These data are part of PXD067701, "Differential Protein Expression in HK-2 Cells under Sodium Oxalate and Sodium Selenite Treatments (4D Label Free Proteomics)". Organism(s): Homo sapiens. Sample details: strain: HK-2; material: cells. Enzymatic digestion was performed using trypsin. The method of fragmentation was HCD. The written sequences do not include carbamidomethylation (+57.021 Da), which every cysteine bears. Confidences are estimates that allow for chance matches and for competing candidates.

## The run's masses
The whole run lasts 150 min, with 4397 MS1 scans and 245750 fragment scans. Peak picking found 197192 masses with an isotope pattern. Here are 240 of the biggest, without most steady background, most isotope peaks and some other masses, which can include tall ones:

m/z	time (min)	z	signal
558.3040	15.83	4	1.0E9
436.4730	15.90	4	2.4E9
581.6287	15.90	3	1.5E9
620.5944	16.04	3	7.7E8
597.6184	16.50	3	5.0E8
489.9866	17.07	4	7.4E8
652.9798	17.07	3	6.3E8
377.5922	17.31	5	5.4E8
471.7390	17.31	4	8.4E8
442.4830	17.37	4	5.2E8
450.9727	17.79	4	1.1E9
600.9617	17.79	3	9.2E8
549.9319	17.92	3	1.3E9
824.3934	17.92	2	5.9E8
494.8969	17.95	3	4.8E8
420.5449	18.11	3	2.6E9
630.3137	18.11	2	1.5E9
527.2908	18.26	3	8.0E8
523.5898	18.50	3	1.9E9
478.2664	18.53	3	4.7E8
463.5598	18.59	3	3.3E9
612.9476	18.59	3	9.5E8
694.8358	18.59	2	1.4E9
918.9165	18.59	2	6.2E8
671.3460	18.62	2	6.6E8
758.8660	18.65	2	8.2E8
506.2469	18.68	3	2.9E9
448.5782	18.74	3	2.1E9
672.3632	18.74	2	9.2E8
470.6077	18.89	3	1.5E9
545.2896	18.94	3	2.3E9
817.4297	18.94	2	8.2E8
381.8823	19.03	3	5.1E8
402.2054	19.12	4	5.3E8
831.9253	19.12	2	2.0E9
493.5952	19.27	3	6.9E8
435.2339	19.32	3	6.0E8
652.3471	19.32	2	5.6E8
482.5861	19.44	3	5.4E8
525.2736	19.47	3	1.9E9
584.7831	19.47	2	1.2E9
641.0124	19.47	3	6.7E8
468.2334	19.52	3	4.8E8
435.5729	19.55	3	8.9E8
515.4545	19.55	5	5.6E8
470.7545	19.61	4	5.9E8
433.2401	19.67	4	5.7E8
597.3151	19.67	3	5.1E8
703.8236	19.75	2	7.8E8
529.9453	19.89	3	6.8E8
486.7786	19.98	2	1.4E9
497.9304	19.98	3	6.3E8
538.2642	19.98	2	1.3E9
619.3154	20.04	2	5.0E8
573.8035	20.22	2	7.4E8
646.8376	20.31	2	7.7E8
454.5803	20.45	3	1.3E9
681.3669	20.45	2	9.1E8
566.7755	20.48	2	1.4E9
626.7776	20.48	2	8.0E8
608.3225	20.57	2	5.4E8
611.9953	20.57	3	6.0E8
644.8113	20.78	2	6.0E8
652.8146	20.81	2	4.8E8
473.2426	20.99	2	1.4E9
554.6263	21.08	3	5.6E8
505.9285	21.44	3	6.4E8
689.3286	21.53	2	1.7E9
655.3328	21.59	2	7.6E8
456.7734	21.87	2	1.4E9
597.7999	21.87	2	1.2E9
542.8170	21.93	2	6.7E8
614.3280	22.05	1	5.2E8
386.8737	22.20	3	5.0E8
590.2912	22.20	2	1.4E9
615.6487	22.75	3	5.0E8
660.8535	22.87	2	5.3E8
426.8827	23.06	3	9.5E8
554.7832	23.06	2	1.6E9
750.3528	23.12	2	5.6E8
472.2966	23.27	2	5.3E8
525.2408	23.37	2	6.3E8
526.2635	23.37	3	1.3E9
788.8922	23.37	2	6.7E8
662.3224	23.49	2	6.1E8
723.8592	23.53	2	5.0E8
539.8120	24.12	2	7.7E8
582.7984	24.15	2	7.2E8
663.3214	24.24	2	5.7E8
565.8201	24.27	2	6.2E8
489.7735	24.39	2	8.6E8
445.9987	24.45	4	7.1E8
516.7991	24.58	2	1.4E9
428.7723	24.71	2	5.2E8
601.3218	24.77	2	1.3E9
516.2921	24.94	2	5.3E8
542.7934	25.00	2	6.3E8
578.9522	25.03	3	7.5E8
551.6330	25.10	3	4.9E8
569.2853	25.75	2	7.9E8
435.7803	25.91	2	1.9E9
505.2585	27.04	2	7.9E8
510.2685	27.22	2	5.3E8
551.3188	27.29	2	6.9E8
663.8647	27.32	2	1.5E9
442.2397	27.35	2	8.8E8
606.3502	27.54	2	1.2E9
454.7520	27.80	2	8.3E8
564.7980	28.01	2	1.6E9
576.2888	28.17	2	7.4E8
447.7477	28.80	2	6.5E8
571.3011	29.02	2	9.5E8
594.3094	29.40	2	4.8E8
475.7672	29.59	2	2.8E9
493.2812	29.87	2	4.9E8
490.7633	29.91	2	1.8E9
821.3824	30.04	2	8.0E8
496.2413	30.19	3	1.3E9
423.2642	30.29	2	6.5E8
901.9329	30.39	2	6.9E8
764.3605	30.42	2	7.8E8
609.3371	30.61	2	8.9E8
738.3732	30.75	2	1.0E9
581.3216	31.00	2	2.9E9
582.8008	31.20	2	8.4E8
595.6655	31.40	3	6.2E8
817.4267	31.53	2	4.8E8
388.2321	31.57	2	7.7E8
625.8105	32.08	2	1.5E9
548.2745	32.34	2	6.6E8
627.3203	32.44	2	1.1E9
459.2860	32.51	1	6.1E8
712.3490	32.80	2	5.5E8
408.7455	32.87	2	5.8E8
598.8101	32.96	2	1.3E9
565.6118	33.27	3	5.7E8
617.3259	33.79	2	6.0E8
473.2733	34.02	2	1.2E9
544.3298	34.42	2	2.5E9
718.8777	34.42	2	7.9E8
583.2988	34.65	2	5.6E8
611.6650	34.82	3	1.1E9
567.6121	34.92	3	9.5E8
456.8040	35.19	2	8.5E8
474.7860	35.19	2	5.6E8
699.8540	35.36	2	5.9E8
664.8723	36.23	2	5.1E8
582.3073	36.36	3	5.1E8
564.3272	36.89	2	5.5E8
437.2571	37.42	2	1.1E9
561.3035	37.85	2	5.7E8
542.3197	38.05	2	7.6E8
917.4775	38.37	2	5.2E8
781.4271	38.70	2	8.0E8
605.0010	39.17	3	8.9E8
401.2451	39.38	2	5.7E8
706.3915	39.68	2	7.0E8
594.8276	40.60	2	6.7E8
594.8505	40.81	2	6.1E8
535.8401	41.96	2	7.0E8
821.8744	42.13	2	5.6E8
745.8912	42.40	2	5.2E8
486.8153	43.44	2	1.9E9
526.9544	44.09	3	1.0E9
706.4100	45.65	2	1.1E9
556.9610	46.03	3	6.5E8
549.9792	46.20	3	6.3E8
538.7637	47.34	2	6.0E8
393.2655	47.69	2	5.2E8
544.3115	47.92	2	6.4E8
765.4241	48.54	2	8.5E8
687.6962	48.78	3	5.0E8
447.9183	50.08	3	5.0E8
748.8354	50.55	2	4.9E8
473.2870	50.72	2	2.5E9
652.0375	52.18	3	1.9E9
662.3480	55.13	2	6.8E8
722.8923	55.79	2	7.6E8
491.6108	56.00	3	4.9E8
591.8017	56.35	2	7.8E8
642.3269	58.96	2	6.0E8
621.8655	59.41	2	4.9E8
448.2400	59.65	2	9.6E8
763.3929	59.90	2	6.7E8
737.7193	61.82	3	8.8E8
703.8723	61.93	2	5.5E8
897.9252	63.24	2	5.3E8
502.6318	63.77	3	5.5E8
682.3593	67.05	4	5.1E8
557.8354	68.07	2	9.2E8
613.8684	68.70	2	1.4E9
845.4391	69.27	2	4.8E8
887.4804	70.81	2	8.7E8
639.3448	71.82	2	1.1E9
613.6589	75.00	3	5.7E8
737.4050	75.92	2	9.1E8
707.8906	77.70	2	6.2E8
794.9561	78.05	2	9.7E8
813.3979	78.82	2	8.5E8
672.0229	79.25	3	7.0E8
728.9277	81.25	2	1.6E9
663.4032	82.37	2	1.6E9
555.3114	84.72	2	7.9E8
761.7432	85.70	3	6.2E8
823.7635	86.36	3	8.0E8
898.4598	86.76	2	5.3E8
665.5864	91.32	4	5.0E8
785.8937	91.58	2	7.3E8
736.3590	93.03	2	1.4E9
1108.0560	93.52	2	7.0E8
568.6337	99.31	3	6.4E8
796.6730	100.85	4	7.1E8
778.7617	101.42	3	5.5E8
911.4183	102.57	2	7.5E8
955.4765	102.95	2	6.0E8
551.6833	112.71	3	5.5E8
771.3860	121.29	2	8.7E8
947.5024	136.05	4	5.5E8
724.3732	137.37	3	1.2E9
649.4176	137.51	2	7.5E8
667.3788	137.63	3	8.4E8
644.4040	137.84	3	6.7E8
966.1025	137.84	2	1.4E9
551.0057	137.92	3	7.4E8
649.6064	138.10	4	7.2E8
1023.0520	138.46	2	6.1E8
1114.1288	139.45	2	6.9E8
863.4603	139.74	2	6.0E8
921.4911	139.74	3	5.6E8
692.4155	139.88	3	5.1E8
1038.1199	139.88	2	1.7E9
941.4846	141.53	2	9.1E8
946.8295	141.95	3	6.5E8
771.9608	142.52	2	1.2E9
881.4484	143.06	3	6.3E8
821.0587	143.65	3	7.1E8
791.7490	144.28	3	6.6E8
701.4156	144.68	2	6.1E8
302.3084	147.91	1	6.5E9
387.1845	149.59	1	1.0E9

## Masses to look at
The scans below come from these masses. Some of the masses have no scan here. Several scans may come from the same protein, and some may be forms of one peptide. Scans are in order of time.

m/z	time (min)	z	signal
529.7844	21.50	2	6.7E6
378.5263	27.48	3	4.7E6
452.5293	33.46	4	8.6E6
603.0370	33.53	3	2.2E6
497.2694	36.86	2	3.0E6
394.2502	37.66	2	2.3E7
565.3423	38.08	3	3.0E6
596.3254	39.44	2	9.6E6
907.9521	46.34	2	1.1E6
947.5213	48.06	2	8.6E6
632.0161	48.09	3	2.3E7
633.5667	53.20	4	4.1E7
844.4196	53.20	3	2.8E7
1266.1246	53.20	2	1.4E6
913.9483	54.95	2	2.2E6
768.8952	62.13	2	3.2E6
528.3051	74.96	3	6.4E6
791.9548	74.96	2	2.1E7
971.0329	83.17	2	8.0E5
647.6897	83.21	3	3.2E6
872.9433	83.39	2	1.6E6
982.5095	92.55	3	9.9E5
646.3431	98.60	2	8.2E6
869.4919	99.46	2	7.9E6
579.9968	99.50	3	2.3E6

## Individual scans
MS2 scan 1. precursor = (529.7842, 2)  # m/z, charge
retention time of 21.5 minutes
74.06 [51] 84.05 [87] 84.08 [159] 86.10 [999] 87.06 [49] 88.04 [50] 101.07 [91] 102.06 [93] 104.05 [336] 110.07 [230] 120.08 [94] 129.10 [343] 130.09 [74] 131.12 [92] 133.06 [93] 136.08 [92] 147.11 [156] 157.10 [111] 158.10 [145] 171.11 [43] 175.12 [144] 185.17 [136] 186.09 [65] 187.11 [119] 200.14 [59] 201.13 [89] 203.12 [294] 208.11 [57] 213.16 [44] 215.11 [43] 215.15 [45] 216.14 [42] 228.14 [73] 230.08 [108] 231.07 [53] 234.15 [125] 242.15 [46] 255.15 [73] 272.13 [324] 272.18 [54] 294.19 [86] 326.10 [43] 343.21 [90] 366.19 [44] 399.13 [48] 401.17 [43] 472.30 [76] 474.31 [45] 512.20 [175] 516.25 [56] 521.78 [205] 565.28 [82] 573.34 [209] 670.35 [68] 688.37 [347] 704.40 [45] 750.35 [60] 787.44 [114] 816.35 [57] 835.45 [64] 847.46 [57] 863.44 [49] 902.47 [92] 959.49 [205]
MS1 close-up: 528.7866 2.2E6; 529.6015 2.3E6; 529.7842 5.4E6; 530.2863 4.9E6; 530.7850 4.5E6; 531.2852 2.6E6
Assignment: VGDVDTSLPR
Confidence: 0.99
Peak labels:
* 175.12 = y1 +R
* 272.18 = y2 +P
* 472.30 = y4 +SL
* 573.34 = y5 +T
* 688.37 = y6 +D
* 787.44 = y7 +V
* 902.47 = y8 +D
* 959.49 = y9 +G
* 157.10 = b2 +VG
* 272.13 = b3 +D
* 255.15 = y2-NH3
* 129.10 = a2
* 74.06 = immonium T
* 86.10 = immonium L/I
* 88.04 = immonium D

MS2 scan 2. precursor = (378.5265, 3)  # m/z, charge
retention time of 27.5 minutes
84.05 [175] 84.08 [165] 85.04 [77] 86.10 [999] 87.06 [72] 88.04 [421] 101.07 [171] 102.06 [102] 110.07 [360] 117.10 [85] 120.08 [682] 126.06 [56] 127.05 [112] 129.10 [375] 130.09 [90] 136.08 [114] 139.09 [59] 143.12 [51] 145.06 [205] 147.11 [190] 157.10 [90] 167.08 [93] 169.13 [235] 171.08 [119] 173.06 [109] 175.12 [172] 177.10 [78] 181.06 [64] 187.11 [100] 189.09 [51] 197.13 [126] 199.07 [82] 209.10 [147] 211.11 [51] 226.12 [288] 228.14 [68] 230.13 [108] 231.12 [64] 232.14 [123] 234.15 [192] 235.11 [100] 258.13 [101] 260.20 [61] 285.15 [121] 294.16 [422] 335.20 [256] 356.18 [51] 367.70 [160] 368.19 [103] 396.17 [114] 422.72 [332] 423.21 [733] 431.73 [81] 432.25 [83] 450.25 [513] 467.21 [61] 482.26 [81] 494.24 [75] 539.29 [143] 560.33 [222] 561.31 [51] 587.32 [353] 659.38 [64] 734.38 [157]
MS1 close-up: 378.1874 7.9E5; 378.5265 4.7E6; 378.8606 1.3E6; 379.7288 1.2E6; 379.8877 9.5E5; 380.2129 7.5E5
Assignment: DGVQFHAFGR
Confidence: 0.99
Peak labels:
* 175.12 = y1 +R
* 232.14 = y2 +G
* 450.25 = y4 +AF
* 587.32 = y5 +H
* 294.16 = y5 2+
* 734.38 = y6 +F
* 367.70 = y6 2+
* 431.73 = y7 2+ +Q
* 173.06 = b2 +DG
* 423.21 = y7-NH3 2+
* 88.04 = a1
* 145.06 = a2
* 356.18 = int FHA
* 84.05 = immonium Q-NH3
* 101.07 = immonium Q
* 110.07 = immonium H
* 120.08 = immonium F

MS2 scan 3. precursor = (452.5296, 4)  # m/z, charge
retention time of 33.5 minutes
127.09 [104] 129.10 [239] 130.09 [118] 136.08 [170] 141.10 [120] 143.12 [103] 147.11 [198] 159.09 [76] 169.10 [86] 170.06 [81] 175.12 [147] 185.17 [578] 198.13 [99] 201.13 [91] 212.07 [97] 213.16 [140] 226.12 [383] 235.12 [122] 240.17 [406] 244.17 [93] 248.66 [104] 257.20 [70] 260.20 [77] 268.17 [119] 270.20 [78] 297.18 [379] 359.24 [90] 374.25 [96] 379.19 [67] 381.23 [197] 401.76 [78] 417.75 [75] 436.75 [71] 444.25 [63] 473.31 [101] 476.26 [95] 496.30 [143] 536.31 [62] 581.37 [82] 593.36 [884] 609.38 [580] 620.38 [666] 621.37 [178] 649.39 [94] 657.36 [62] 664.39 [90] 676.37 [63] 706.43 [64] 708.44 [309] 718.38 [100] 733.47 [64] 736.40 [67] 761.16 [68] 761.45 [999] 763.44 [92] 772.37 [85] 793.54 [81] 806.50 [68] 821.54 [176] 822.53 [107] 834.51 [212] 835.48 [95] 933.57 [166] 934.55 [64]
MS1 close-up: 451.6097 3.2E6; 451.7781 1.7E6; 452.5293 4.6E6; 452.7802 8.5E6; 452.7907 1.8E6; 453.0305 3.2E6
Assignment: IVIRPLEPQPAPHLAR
Confidence: 0.99
Peak labels:
* 175.12 = y1 +R
* 359.24 = y3 +LA
* 496.30 = y4 +H
* 248.66 = y4 2+
* 593.36 = y5 +P
* 297.18 = y5 2+
* 664.39 = y6 +A
* 761.45 = y7 +P
* 381.23 = y7 2+
* 213.16 = b2 +IV
* 821.54 = b7
* 436.75 = y8-NH3 2+
* 185.17 = a2
* 793.54 = a7

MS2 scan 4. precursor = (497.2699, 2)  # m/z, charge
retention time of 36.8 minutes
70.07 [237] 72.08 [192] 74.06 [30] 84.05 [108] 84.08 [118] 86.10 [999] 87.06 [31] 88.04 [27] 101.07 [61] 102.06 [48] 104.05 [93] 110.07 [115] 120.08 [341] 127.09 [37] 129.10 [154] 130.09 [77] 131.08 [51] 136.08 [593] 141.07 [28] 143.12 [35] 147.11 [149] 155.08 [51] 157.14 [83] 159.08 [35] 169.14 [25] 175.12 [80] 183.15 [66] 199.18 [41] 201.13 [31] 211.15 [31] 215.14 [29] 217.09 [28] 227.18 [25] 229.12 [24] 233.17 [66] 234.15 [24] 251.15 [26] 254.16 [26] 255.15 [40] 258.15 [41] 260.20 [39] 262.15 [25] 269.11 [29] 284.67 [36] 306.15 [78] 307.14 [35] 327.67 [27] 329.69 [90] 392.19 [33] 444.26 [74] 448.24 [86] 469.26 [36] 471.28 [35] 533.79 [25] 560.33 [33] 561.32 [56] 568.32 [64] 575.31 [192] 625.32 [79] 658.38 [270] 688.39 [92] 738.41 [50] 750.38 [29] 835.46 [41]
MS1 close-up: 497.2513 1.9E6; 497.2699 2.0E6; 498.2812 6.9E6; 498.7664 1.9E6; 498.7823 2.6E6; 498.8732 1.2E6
Assignment: SAFLMATPR
Confidence: 0.75
Peak labels:
* 175.12 = y1 +R
* 444.26 = y4 +ATP
* 575.31 = y5 +M
* 688.39 = y6 +L
* 835.46 = y7 +F
* 159.08 = b2 +SA
* 306.15 = b3 +F
* 255.15 = y2-NH3
* 141.07 = b2-H2O
* 131.08 = a2
* 70.07 = immonium P
* 74.06 = immonium T
* 86.10 = immonium L/I
* 104.05 = immonium M
* 120.08 = immonium F

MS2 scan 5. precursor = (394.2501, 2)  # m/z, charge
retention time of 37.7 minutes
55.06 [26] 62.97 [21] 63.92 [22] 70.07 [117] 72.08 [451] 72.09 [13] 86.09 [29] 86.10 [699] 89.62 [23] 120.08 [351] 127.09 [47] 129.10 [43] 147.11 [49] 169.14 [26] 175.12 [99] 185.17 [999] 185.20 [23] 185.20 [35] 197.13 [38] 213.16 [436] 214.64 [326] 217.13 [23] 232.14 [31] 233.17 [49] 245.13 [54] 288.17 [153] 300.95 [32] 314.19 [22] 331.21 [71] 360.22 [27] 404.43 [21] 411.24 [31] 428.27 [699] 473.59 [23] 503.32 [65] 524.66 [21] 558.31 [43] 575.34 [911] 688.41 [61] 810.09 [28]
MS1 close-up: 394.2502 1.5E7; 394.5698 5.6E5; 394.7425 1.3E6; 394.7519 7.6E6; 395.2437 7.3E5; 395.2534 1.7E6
Assignment: VIFPVGR
Confidence: 0.99
Peak labels:
* 175.12 = y1 +R
* 232.14 = y2 +G
* 331.21 = y3 +V
* 428.27 = y4 +P
* 214.64 = y4 2+
* 575.34 = y5 +F
* 288.17 = y5 2+
* 213.16 = b2 +VI
* 314.19 = y3-NH3
* 411.24 = y4-NH3
* 558.31 = y5-NH3
* 185.17 = a2
* 169.14 = int PV-CO
* 197.13 = int PV
* 245.13 = int FP
* 70.07 = immonium P
* 72.08 = immonium V
* 86.10 = immonium L/I
* 120.08 = immonium F

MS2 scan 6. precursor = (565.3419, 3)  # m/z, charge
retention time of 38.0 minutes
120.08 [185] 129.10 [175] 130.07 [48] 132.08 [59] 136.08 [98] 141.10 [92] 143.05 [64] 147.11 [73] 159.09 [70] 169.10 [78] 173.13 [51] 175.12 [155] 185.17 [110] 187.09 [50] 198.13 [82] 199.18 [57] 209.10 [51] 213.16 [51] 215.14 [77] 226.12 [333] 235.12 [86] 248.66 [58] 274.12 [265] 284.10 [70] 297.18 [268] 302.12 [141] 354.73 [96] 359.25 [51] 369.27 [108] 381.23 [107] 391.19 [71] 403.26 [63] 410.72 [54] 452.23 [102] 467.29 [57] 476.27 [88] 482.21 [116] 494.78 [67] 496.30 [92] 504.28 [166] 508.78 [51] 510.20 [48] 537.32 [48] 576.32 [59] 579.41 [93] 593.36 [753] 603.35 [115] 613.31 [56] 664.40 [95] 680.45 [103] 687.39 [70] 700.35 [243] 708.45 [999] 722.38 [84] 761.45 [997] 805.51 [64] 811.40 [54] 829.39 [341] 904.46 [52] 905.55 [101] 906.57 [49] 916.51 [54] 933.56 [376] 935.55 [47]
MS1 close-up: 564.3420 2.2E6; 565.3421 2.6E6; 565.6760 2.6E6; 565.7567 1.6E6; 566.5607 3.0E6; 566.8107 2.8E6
Compared with scan 3, the neutral mass is about 113.09 Da lighter. The peaks in common include scan 3's y3, y4, y4 2+, y5, y5 2+, y6, y7 and y7 2+. Moved by the same mass: that scan's b7 to 708.45 (b6 here).
Assignment: VIRPLEPQPAPHLAR
Confidence: 0.99
Peak labels:
* 175.12 = y1 +R
* 359.25 = y3 +LA
* 496.30 = y4 +H
* 248.66 = y4 2+
* 593.36 = y5 +P
* 297.18 = y5 2+
* 664.40 = y6 +A
* 761.45 = y7 +P
* 381.23 = y7 2+
* 213.16 = b2 +VI
* 369.27 = b3 +R
* 579.41 = b5 +PL
* 708.45 = b6 +E
* 354.73 = b6 2+
* 805.51 = b7 +P
* 403.26 = b7 2+
* 933.56 = b8 +Q
* 467.29 = b8 2+
* 576.32 = y5-NH3
* 185.17 = a2
* 680.45 = a6
* 141.10 = int PA-CO
* 169.10 = int PA
* 198.13 = int PQ-CO
* 226.12 = int PQ

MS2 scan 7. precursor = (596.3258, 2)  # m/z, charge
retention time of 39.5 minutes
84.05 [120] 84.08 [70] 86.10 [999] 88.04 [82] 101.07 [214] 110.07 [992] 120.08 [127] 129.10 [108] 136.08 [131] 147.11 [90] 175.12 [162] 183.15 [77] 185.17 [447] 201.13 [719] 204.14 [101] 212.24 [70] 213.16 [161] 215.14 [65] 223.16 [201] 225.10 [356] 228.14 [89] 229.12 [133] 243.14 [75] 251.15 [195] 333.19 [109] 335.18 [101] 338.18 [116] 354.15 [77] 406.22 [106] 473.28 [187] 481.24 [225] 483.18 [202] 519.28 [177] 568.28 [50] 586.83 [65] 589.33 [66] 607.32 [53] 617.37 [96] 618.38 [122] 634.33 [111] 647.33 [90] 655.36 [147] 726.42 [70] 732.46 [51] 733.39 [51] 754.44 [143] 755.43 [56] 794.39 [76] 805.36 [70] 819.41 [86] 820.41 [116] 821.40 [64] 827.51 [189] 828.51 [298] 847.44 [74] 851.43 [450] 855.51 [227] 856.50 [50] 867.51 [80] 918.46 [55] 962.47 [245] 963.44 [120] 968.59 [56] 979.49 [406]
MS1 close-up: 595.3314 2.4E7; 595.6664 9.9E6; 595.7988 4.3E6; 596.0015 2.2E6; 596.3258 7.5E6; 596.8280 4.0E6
Assignment: IVQGFQWGTR
Confidence: 0.99
Peak labels:
* 175.12 = y1 +R
* 333.19 = y3 +GT
* 647.33 = y5 +QW
* 794.39 = y6 +F
* 851.43 = y7 +G
* 979.49 = y8 +Q
* 213.16 = b2 +IV
* 962.47 = y8-NH3
* 481.24 = y8-H2O 2+
* 655.36 = b6-H2O
* 185.17 = a2
* 84.05 = immonium Q-NH3
* 86.10 = immonium L/I
* 101.07 = immonium Q
* 120.08 = immonium F

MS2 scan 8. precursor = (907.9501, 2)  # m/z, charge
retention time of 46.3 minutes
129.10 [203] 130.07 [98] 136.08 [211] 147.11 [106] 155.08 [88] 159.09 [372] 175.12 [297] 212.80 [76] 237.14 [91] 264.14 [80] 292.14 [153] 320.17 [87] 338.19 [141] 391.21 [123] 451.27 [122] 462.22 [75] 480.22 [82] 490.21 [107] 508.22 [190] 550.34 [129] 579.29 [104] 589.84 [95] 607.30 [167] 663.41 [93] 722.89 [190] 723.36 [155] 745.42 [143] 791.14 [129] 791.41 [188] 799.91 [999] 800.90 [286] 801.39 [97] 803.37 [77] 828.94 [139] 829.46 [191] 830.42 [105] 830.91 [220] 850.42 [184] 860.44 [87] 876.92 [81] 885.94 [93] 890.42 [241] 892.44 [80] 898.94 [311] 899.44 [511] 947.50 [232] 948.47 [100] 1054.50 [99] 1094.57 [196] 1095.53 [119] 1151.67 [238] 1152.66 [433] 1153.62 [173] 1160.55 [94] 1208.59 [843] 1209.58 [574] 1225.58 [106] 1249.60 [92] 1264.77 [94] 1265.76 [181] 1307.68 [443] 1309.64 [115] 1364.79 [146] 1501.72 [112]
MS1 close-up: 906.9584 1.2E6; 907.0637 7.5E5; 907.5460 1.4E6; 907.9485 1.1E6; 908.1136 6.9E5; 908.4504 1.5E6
Assignment: DTPGHVNFSDEVTAGLR
Confidence: 0.99
Peak labels:
* 175.12 = y1 +R
* 745.42 = y7
* 860.44 = y8 +D
* 947.50 = y9 +S
* 1094.57 = y10 +F
* 1208.59 = y11 +N
* 1307.68 = y12 +V
* 1501.72 = y14 +GH
* 799.91 = y15 2+ +P
* 850.42 = y16 2+ +T
* 508.22 = b5
* 607.30 = b6 +V
* 791.41 = y15-NH3 2+
* 490.21 = b5-H2O
* 480.22 = a5
* 579.29 = a6
* 898.94 = precursor-H2O 2+
* 899.44 = precursor-NH3 2+
* 292.14 = int PGH

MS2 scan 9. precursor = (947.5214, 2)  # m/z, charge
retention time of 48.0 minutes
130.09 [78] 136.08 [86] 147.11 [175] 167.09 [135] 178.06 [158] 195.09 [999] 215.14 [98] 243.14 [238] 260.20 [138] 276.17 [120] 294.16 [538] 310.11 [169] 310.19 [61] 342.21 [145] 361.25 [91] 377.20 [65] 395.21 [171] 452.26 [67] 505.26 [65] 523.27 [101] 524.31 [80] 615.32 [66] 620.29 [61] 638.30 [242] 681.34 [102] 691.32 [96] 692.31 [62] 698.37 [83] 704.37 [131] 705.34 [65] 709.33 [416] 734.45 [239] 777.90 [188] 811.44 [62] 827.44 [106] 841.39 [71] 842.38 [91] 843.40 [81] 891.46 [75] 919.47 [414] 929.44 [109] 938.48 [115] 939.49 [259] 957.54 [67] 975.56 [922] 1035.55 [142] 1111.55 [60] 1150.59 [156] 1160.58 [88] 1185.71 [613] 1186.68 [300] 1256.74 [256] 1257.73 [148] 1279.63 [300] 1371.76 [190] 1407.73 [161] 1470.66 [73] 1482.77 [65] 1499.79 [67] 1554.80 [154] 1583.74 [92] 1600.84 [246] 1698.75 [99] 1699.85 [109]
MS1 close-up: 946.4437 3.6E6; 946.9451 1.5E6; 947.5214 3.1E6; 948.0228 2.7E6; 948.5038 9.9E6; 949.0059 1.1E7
Assignment: GHVTQDAPIPGSPLYTIK
Confidence: 0.99
Peak labels:
* 147.11 = y1 +K
* 260.20 = y2 +I
* 361.25 = y3 +T
* 734.45 = y6 +PLY
* 975.56 = y9 +PGS
* 1185.71 = y11 +PI
* 1256.74 = y12 +A
* 1371.76 = y13 +D
* 195.09 = b2 +GH
* 294.16 = b3 +V
* 395.21 = b4 +T
* 523.27 = b5 +Q
* 638.30 = b6 +D
* 709.33 = b7 +A
* 919.47 = b9 +PI
* 1160.58 = b12 +PGS
* 130.09 = y1-NH3
* 957.54 = y9-H2O
* 377.20 = b4-H2O
* 505.26 = b5-H2O
* 620.29 = b6-H2O
* 691.32 = b7-H2O
* 692.31 = b7-NH3
* 167.09 = a2
* 681.34 = a7
* 215.14 = int TI
* 452.26 = int PIPGS
* 615.32 = int PGSPLY
* 136.08 = immonium Y
Probable co-eluting peptide: ELVFKEDGQEYAQVIK, charge 2, m/z 948.50; its peaks: b2 243.14, b3 342.21, y9 1035.55, y10 1150.59, y11 1279.63, y12 1407.73, y13 1554.80

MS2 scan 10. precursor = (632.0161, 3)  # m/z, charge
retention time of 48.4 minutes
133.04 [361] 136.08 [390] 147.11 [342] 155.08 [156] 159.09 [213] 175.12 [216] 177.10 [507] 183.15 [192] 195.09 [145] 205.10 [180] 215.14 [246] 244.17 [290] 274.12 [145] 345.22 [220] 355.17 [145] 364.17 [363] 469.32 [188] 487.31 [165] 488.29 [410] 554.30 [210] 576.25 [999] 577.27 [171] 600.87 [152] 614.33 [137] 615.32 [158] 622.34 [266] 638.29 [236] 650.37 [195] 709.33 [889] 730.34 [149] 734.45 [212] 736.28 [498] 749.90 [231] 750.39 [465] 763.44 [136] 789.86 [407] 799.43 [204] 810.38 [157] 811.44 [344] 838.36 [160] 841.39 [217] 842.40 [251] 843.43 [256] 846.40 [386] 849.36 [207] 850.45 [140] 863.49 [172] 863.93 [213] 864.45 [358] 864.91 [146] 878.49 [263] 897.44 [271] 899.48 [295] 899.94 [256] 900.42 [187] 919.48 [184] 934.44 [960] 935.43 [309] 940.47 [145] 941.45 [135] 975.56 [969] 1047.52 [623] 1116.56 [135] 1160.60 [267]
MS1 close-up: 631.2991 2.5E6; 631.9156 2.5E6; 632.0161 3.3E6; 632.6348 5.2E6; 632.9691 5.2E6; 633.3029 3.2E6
The same neutral mass as scan 9, in a different charge state and at about the same time. Shared peaks include scan 9's b2, b6, b7, b9, y1, y6 and y9.
Assignment: GHVTQDAPIPGSPLYTIK
Confidence: 0.90
Peak labels:
* 147.11 = y1 +K
* 734.45 = y6
* 975.56 = y9 +PGS
* 488.29 = y9 2+
* 195.09 = b2 +GH
* 638.29 = b6
* 709.33 = b7 +A
* 355.17 = b7 2+
* 919.48 = b9 +PI
* 615.32 = int PGSPLY
* 136.08 = immonium Y
Probable co-eluting peptide: GFLTERDDILCPDCGK, charge 3, m/z 632.63; its peaks: b2 205.10, y3 364.17, y5 576.25, y6 736.28, y7 849.36, b8 934.44, b9 1047.52, b10 1160.60

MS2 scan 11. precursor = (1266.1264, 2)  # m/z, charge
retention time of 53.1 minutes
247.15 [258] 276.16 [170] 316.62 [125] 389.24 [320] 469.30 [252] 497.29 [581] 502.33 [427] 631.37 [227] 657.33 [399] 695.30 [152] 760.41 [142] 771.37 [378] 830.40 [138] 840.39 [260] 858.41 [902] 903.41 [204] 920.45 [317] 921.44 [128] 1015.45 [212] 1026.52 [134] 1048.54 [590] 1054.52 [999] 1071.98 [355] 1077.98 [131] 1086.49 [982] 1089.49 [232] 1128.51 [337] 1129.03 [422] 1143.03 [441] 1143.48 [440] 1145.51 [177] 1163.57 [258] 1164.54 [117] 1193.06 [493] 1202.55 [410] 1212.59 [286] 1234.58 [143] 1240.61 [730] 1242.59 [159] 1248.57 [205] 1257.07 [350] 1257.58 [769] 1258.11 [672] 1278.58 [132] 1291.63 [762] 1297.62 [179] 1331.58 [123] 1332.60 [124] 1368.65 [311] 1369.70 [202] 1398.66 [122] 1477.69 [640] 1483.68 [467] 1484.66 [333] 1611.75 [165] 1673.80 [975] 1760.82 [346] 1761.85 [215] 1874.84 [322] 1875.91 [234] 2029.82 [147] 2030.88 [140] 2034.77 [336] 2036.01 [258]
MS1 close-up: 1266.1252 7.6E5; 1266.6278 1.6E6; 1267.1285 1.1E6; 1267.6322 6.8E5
Assignment: FVIHCNSPVWGADKCEELLEK
Confidence: 0.99
Peak labels:
* 276.16 = y2 +EK
* 389.24 = y3 +L
* 502.33 = y4 +L
* 631.37 = y5 +E
* 760.41 = y6 +E
* 920.45 = y7 +C
* 1048.54 = y8 +K
* 1163.57 = y9 +D
* 1234.58 = y10 +A
* 1291.63 = y11 +G
* 1477.69 = y12 +W
* 1673.80 = y14 +PV
* 1760.82 = y15 +S
* 1086.49 = y18 2+ +HCN
* 1143.03 = y19 2+ +I
* 247.15 = b2 +FV
* 497.29 = b4 +IH
* 657.33 = b5 +C
* 771.37 = b6 +N
* 858.41 = b7 +S
* 1054.52 = b9 +PV
* 1240.61 = b10 +W
* 1297.62 = b11 +G
* 1368.65 = b12 +A
* 1483.68 = b13 +D
* 1611.75 = b14 +K
* 1015.45 = b17 2+ +CEE
* 1071.98 = b18 2+ +L
* 1128.51 = b19 2+ +L
* 1193.06 = b20 2+ +E
* 903.41 = y7-NH3
* 1077.98 = y18-NH3 2+
* 840.39 = b7-H2O
* 830.40 = a7
* 1257.58 = precursor-NH3 2+

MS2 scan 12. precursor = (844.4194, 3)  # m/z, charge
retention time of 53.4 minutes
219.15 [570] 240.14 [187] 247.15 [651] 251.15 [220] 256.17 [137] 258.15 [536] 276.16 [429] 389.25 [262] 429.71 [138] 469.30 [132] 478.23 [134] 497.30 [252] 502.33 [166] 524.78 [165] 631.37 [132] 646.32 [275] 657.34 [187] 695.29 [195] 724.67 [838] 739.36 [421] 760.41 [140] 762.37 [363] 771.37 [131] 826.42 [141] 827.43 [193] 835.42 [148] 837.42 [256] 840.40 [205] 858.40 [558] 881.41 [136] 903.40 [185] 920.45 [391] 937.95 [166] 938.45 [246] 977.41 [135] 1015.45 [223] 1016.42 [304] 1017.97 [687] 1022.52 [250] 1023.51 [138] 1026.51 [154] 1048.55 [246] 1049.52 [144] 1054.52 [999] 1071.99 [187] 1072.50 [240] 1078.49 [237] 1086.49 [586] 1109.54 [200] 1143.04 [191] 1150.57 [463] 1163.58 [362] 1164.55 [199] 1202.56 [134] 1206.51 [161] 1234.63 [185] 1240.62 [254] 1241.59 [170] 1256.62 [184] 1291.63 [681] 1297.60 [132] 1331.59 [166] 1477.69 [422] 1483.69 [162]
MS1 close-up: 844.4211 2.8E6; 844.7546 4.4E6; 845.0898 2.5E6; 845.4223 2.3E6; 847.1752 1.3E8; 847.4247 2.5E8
Same neutral mass as scan 11, in a different charge state and at about the same time. Recurring here: scan 11's y6, y7, y8, y9, y11, y12, y18 2+ and y19 2+.
Assignment: FVIHCNSPVWGADKCEELLEK
Confidence: 0.99
Peak labels:
* 276.16 = y2 +EK
* 389.25 = y3 +L
* 502.33 = y4 +L
* 631.37 = y5 +E
* 760.41 = y6 +E
* 920.45 = y7 +C
* 1048.55 = y8 +K
* 524.78 = y8 2+
* 1163.58 = y9 +D
* 1234.63 = y10 +A
* 1291.63 = y11 +G
* 646.32 = y11 2+
* 1477.69 = y12 +W
* 739.36 = y12 2+
* 837.42 = y14 2+ +PV
* 937.95 = y16 2+ +NS
* 1017.97 = y17 2+ +C
* 1086.49 = y18 2+ +H
* 724.67 = y18 3+
* 1143.04 = y19 2+ +I
* 762.37 = y19 3+
* 247.15 = b2 +FV
* 497.30 = b4 +IH
* 771.37 = b6 +CN
* 858.40 = b7 +S
* 429.71 = b7 2+
* 478.23 = b8 2+ +P
* 1054.52 = b9 +V
* 1240.62 = b10 +W
* 1297.60 = b11 +G
* 1483.69 = b13 +AD
* 1015.45 = b17 2+
* 1071.99 = b18 2+ +L
* 258.15 = y2-H2O
* 903.40 = y7-NH3
* 240.14 = b4-H2O 2+
* 840.40 = b7-H2O
* 219.15 = a2
* 469.30 = a4
* 251.15 = int IH
* 938.45 = y16 2+ iso1

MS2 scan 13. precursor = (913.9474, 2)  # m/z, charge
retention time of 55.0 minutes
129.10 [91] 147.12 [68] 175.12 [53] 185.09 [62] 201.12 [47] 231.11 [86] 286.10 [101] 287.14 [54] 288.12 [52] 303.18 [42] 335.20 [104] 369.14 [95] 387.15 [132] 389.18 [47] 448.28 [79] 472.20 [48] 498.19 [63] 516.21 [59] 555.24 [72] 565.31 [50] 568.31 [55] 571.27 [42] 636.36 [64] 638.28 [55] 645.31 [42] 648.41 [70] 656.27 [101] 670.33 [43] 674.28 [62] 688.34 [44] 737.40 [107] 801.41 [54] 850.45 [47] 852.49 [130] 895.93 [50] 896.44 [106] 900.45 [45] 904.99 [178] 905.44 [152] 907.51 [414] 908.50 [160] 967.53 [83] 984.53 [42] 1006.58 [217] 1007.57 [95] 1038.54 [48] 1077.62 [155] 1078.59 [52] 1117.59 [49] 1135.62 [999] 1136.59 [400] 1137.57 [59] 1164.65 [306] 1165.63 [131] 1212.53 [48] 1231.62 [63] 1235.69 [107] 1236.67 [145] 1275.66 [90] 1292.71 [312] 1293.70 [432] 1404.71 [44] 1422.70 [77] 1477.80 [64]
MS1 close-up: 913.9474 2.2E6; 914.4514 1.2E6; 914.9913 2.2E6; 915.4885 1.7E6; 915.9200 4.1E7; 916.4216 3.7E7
Assignment: DSTTEGTPADGFTVLSTK
Confidence: 0.99
Peak labels:
* 147.12 = y1 +K
* 335.20 = y3 +ST
* 448.28 = y4 +L
* 648.41 = y6 +TV
* 852.49 = y8 +GF
* 967.53 = y9 +D
* 1135.62 = y11 +PA
* 568.31 = y11 2+
* 1236.67 = y12 +T
* 1293.70 = y13 +G
* 1422.70 = y14 +E
* 129.10 = y1-H2O
* 1117.59 = y11-H2O
* 1275.66 = y13-H2O
* 1404.71 = y14-H2O
* 286.10 = b3-H2O
* 387.15 = b4-H2O
* 516.21 = b5-H2O
* 674.28 = b7-H2O
* 905.44 = precursor-NH3 2+
* 288.12 = int TEG

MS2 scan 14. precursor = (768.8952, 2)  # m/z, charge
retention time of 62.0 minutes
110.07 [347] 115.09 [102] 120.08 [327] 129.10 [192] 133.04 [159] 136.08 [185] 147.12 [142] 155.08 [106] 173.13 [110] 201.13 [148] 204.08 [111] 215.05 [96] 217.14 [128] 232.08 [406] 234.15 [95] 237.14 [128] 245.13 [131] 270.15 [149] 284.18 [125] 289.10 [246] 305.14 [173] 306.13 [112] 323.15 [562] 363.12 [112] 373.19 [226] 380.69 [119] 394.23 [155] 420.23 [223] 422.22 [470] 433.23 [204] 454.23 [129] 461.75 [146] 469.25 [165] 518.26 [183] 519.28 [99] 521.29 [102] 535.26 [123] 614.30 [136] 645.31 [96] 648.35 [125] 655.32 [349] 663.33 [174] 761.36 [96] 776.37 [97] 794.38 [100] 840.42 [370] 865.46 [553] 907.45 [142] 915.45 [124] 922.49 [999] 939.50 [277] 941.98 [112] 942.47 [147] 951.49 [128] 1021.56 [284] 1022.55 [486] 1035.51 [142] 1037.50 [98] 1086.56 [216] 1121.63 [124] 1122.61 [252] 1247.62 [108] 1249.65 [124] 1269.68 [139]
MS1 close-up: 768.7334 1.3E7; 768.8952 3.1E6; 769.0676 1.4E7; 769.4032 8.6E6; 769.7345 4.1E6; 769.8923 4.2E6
Assignment: ISSYFVSTMSSSIK
Confidence: 0.90
Peak labels:
* 147.12 = y1 +K
* 840.42 = y8
* 939.50 = y9 +V
* 1086.56 = y10 +F
* 1249.65 = y11 +Y
* 201.13 = b2 +IS
* 129.10 = y1-H2O
* 461.75 = y9-NH3 2+
* 535.26 = y10-NH3 2+
* 270.15 = b3-H2O
* 173.13 = a2
* 120.08 = immonium F
* 136.08 = immonium Y

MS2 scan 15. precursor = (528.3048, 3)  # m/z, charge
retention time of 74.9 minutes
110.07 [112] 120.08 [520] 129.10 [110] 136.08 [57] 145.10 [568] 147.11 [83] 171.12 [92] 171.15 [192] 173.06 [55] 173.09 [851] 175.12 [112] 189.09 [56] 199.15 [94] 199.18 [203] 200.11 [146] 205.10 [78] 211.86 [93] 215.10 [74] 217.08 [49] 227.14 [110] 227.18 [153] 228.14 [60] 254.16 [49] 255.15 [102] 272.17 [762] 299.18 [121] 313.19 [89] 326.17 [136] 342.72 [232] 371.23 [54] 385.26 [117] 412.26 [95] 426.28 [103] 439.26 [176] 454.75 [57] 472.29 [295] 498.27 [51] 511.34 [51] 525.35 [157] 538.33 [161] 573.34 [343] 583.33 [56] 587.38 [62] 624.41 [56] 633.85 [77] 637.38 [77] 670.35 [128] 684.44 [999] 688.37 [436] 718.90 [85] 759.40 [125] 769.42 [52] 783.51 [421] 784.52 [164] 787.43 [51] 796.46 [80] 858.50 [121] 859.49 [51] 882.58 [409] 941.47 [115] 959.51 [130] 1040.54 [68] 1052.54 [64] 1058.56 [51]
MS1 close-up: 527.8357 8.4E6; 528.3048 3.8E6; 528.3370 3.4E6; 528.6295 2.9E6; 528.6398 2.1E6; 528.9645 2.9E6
Against scan 1, this peptide measures about 524.34 Da heavier. Recurring here: that scan's y1, y4, y5, y6 and y7. Shifted by that mass: that scan's b3 to 796.46 (b8 here).
Assignment: ILAQVVGDVDTSLPR
Confidence: 0.99
Peak labels:
* 175.12 = y1 +R
* 272.17 = y2 +P
* 385.26 = y3 +L
* 472.29 = y4 +S
* 573.34 = y5 +T
* 688.37 = y6 +D
* 787.43 = y7 +V
* 1058.56 = y10 +VGD
* 426.28 = b4
* 525.35 = b5 +V
* 624.41 = b6 +V
* 796.46 = b8 +GD
* 255.15 = y2-NH3
* 228.14 = y4-NH3 2+
* 670.35 = y6-H2O
* 769.42 = y7-H2O
* 941.47 = y9-H2O
* 1040.54 = y10-H2O
* 199.18 = a2
* 299.18 = int AQV
* 313.19 = int LAQ

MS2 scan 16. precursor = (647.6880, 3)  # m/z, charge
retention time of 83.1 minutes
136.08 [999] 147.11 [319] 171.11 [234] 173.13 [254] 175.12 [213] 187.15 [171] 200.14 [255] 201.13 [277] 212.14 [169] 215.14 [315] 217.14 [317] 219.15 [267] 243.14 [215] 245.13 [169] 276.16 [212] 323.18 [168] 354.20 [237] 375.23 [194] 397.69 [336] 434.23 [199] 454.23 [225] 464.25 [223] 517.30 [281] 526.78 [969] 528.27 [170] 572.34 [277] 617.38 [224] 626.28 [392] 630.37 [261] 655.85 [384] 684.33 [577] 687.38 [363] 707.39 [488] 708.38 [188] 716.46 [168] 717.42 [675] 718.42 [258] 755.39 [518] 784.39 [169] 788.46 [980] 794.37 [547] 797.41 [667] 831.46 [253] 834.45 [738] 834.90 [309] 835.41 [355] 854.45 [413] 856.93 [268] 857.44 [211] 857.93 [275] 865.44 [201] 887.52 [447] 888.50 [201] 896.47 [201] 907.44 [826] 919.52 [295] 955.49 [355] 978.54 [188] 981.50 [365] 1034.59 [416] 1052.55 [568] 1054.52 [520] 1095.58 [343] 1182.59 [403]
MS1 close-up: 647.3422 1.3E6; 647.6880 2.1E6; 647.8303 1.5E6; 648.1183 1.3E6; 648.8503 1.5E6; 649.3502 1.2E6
Assignment: TVHCQPAIFVASLAAVEK
Confidence: 0.99
Peak labels:
* 147.11 = y1 +K
* 276.16 = y2 +E
* 375.23 = y3 +V
* 517.30 = y5 +AA
* 717.42 = y7 +SL
* 788.46 = y8 +A
* 887.52 = y9 +V
* 1034.59 = y10 +F
* 201.13 = b2 +TV
* 626.28 = b5 +HCQ
* 794.37 = b7 +PA
* 397.69 = b7 2+
* 907.44 = b8 +I
* 454.23 = b8 2+
* 1054.52 = b9 +F
* 173.13 = a2

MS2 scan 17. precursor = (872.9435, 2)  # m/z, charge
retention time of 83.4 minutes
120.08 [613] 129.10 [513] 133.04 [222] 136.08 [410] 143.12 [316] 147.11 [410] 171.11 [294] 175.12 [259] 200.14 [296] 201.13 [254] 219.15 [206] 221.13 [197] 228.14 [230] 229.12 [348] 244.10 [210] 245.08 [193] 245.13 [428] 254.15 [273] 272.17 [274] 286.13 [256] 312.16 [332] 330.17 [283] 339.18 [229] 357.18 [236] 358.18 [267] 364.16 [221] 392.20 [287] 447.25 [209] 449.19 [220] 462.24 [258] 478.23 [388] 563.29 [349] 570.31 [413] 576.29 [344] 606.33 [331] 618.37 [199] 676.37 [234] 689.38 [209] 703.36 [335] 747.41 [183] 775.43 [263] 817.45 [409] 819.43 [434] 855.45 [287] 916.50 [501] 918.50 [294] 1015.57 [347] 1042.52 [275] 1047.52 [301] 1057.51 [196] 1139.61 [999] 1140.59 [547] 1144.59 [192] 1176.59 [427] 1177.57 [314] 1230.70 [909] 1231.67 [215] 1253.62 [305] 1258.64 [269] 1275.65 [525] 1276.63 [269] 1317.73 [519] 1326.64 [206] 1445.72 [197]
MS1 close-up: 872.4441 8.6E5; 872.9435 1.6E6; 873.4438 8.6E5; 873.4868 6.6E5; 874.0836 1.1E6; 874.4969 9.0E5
Assignment: EDIENEVVQITWNR
Confidence: 0.90
Peak labels:
* 175.12 = y1 +R
* 576.29 = y4 +TWN
* 689.38 = y5 +I
* 817.45 = y6 +Q
* 916.50 = y7 +V
* 1015.57 = y8 +V
* 1144.59 = y9 +E
* 1258.64 = y10 +N
* 245.08 = b2 +ED
* 330.17 = a3

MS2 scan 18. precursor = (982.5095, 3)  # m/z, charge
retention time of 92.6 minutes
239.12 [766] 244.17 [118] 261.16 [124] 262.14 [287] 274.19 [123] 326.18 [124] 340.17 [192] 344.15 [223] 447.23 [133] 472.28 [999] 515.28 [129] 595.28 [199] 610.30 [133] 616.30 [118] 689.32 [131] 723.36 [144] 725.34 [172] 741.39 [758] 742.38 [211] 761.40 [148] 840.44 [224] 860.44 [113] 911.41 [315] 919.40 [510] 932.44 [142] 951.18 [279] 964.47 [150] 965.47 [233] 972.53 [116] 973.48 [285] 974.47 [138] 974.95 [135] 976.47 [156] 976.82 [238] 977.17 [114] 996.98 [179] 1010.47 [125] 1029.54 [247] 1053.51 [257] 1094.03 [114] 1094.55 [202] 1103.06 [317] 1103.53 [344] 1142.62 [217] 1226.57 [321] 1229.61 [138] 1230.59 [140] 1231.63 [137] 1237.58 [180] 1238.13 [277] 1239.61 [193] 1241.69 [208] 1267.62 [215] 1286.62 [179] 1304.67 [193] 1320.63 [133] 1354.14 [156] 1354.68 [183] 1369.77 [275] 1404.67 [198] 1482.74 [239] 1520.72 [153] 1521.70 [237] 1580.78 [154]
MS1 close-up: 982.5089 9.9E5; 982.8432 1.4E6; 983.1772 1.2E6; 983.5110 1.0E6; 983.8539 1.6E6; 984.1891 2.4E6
Assignment: THTQGQAFSLSVFHHWQIVPGDPLDK
Confidence: 0.90
Peak labels:
* 262.14 = y2 +DK
* 472.28 = y4 +PL
* 741.39 = y7 +PGD
* 840.44 = y8 +V
* 1239.61 = y22 2+
* 239.12 = b2 +TH
* 340.17 = b3 +T
* 1404.67 = b13
* 996.98 = b17 2+
* 1053.51 = b18 2+ +I
* 1103.06 = b19 2+ +V
* 723.36 = y7-H2O
* 1029.54 = y18-NH3 2+
* 1094.03 = b19-H2O 2+
* 1094.55 = b19-NH3 2+
* 976.82 = precursor-NH3 3+

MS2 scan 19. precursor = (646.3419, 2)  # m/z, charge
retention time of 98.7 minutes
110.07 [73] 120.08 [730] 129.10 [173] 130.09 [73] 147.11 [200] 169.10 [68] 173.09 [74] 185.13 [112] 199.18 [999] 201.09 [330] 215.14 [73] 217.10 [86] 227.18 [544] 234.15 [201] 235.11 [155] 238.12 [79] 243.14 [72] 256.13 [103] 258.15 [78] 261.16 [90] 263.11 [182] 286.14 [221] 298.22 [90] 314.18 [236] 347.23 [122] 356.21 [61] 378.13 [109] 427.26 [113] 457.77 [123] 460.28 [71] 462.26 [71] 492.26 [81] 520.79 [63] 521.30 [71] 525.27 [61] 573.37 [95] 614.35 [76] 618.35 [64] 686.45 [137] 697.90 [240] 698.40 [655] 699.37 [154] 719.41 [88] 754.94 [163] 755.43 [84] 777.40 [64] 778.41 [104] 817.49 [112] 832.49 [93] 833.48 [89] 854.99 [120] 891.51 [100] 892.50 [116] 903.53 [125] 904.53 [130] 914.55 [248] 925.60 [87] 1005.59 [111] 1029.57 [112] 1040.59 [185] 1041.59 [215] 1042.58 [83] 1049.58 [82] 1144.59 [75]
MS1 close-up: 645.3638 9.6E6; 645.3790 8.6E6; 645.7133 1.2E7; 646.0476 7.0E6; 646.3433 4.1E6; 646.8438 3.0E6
Assignment: FDDPMLLELAK
Confidence: 0.99
Peak labels:
* 147.11 = y1 +K
* 460.28 = y4 +ELA
* 573.37 = y5 +L
* 686.45 = y6 +L
* 817.49 = y7 +M
* 914.55 = y8 +P
* 457.77 = y8 2+
* 1029.57 = y9 +D
* 1144.59 = y10 +D
* 263.11 = b2 +FD
* 378.13 = b3 +D
* 129.10 = y1-H2O
* 130.09 = y1-NH3
* 235.11 = a2
* 314.18 = int ELA
* 427.26 = int LELA
* 120.08 = immonium F

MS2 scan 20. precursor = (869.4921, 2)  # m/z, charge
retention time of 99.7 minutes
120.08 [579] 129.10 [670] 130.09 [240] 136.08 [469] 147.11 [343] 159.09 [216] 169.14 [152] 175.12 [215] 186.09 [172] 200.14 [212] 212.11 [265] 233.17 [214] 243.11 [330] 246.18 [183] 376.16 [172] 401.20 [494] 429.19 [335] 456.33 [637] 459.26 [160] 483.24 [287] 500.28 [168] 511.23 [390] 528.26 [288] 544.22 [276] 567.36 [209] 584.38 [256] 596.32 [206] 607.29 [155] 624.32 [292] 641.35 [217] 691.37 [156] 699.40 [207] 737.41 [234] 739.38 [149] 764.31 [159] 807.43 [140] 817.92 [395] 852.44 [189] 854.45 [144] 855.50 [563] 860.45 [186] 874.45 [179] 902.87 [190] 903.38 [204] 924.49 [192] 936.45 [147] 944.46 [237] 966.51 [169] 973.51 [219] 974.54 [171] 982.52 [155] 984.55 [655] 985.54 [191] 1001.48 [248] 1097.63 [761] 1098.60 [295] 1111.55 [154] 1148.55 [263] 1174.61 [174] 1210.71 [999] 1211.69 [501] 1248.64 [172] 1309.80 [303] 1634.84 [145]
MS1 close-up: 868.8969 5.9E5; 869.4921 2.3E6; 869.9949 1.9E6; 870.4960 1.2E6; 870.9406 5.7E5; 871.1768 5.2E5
Assignment: AGNWVLIEGVDQPIVK
Confidence: 0.99
Peak labels:
* 147.11 = y1 +K
* 246.18 = y2 +V
* 456.33 = y4 +PI
* 584.38 = y5 +Q
* 699.40 = y6 +D
* 855.50 = y8 +GV
* 984.55 = y9 +E
* 1097.63 = y10 +I
* 1210.71 = y11 +L
* 1309.80 = y12 +V
* 243.11 = b3 +AGN
* 429.19 = b4 +W
* 528.26 = b5 +V
* 641.35 = b6 +L
* 129.10 = y1-H2O
* 130.09 = y1-NH3
* 567.36 = y5-NH3
* 966.51 = y9-H2O
* 511.23 = b5-NH3
* 624.32 = b6-NH3
* 737.41 = b7-NH3
* 401.20 = a4
* 159.09 = immonium W

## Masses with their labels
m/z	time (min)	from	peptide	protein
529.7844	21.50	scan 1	VGDVDTSLPR	EFTUD2
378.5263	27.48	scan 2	DGVQFHAFGR	EFTUD2
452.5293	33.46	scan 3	IVIRPLEPQPAPHLAR	EFTUD2
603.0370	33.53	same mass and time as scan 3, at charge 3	IVIRPLEPQPAPHLAR	EFTUD2
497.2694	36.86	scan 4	SAFLMATPR (uncertain)	EFTUD2, if the peptide is right
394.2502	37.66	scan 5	VIFPVGR	MACROH2A1 (or a close relative)
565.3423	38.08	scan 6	VIRPLEPQPAPHLAR	EFTUD2
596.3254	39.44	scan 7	IVQGFQWGTR	EFTUD2
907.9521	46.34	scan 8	DTPGHVNFSDEVTAGLR	EFTUD2
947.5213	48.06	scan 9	GHVTQDAPIPGSPLYTIK	EFTUD2
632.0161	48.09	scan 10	GHVTQDAPIPGSPLYTIK	EFTUD2
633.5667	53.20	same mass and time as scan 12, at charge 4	FVIHCNSPVWGADKCEELLEK	MACROH2A1
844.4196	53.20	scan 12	FVIHCNSPVWGADKCEELLEK	MACROH2A1
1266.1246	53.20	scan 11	FVIHCNSPVWGADKCEELLEK	MACROH2A1
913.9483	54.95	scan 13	DSTTEGTPADGFTVLSTK	MACROH2A1
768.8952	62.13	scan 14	ISSYFVSTMSSSIK	MACROH2A1
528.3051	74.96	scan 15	ILAQVVGDVDTSLPR	EFTUD2
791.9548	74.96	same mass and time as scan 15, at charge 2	ILAQVVGDVDTSLPR	EFTUD2
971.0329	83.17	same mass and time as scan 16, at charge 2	TVHCQPAIFVASLAAVEK	MCAT
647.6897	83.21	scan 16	TVHCQPAIFVASLAAVEK	MCAT
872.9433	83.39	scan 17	EDIENEVVQITWNR	EFTUD2
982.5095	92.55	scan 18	THTQGQAFSLSVFHHWQIVPGDPLDK	EFTUD2
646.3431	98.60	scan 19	FDDPMLLELAK	EFTUD2
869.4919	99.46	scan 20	AGNWVLIEGVDQPIVK	EFTUD2
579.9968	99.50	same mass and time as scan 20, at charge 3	AGNWVLIEGVDQPIVK	EFTUD2

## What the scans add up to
- Scans 1, 2, 3, 6, 7, 8, 9, 10, 15, 17, 18, 19 and 20: 12 peptides of 116 kDa U5 small nuclear ribonucleoprotein component (EFTUD2, Q15029). These scans cover residues 204-220, 380-394, 486-495, 546-561, 698-711, 766-775, 855-872, 889-914, 916-931 and 953-963 of its 972 residues. Scan 4 may belong here too.
- Scans 5, 11, 12, 13 and 14: 4 peptides of Core histone macro-H2A.1 (MACROH2A1, O75367). These scans cover residues 21-27, 172-189, 269-289 and 331-344 of its 369 residues. 1 of the peptides could also come from a close relative.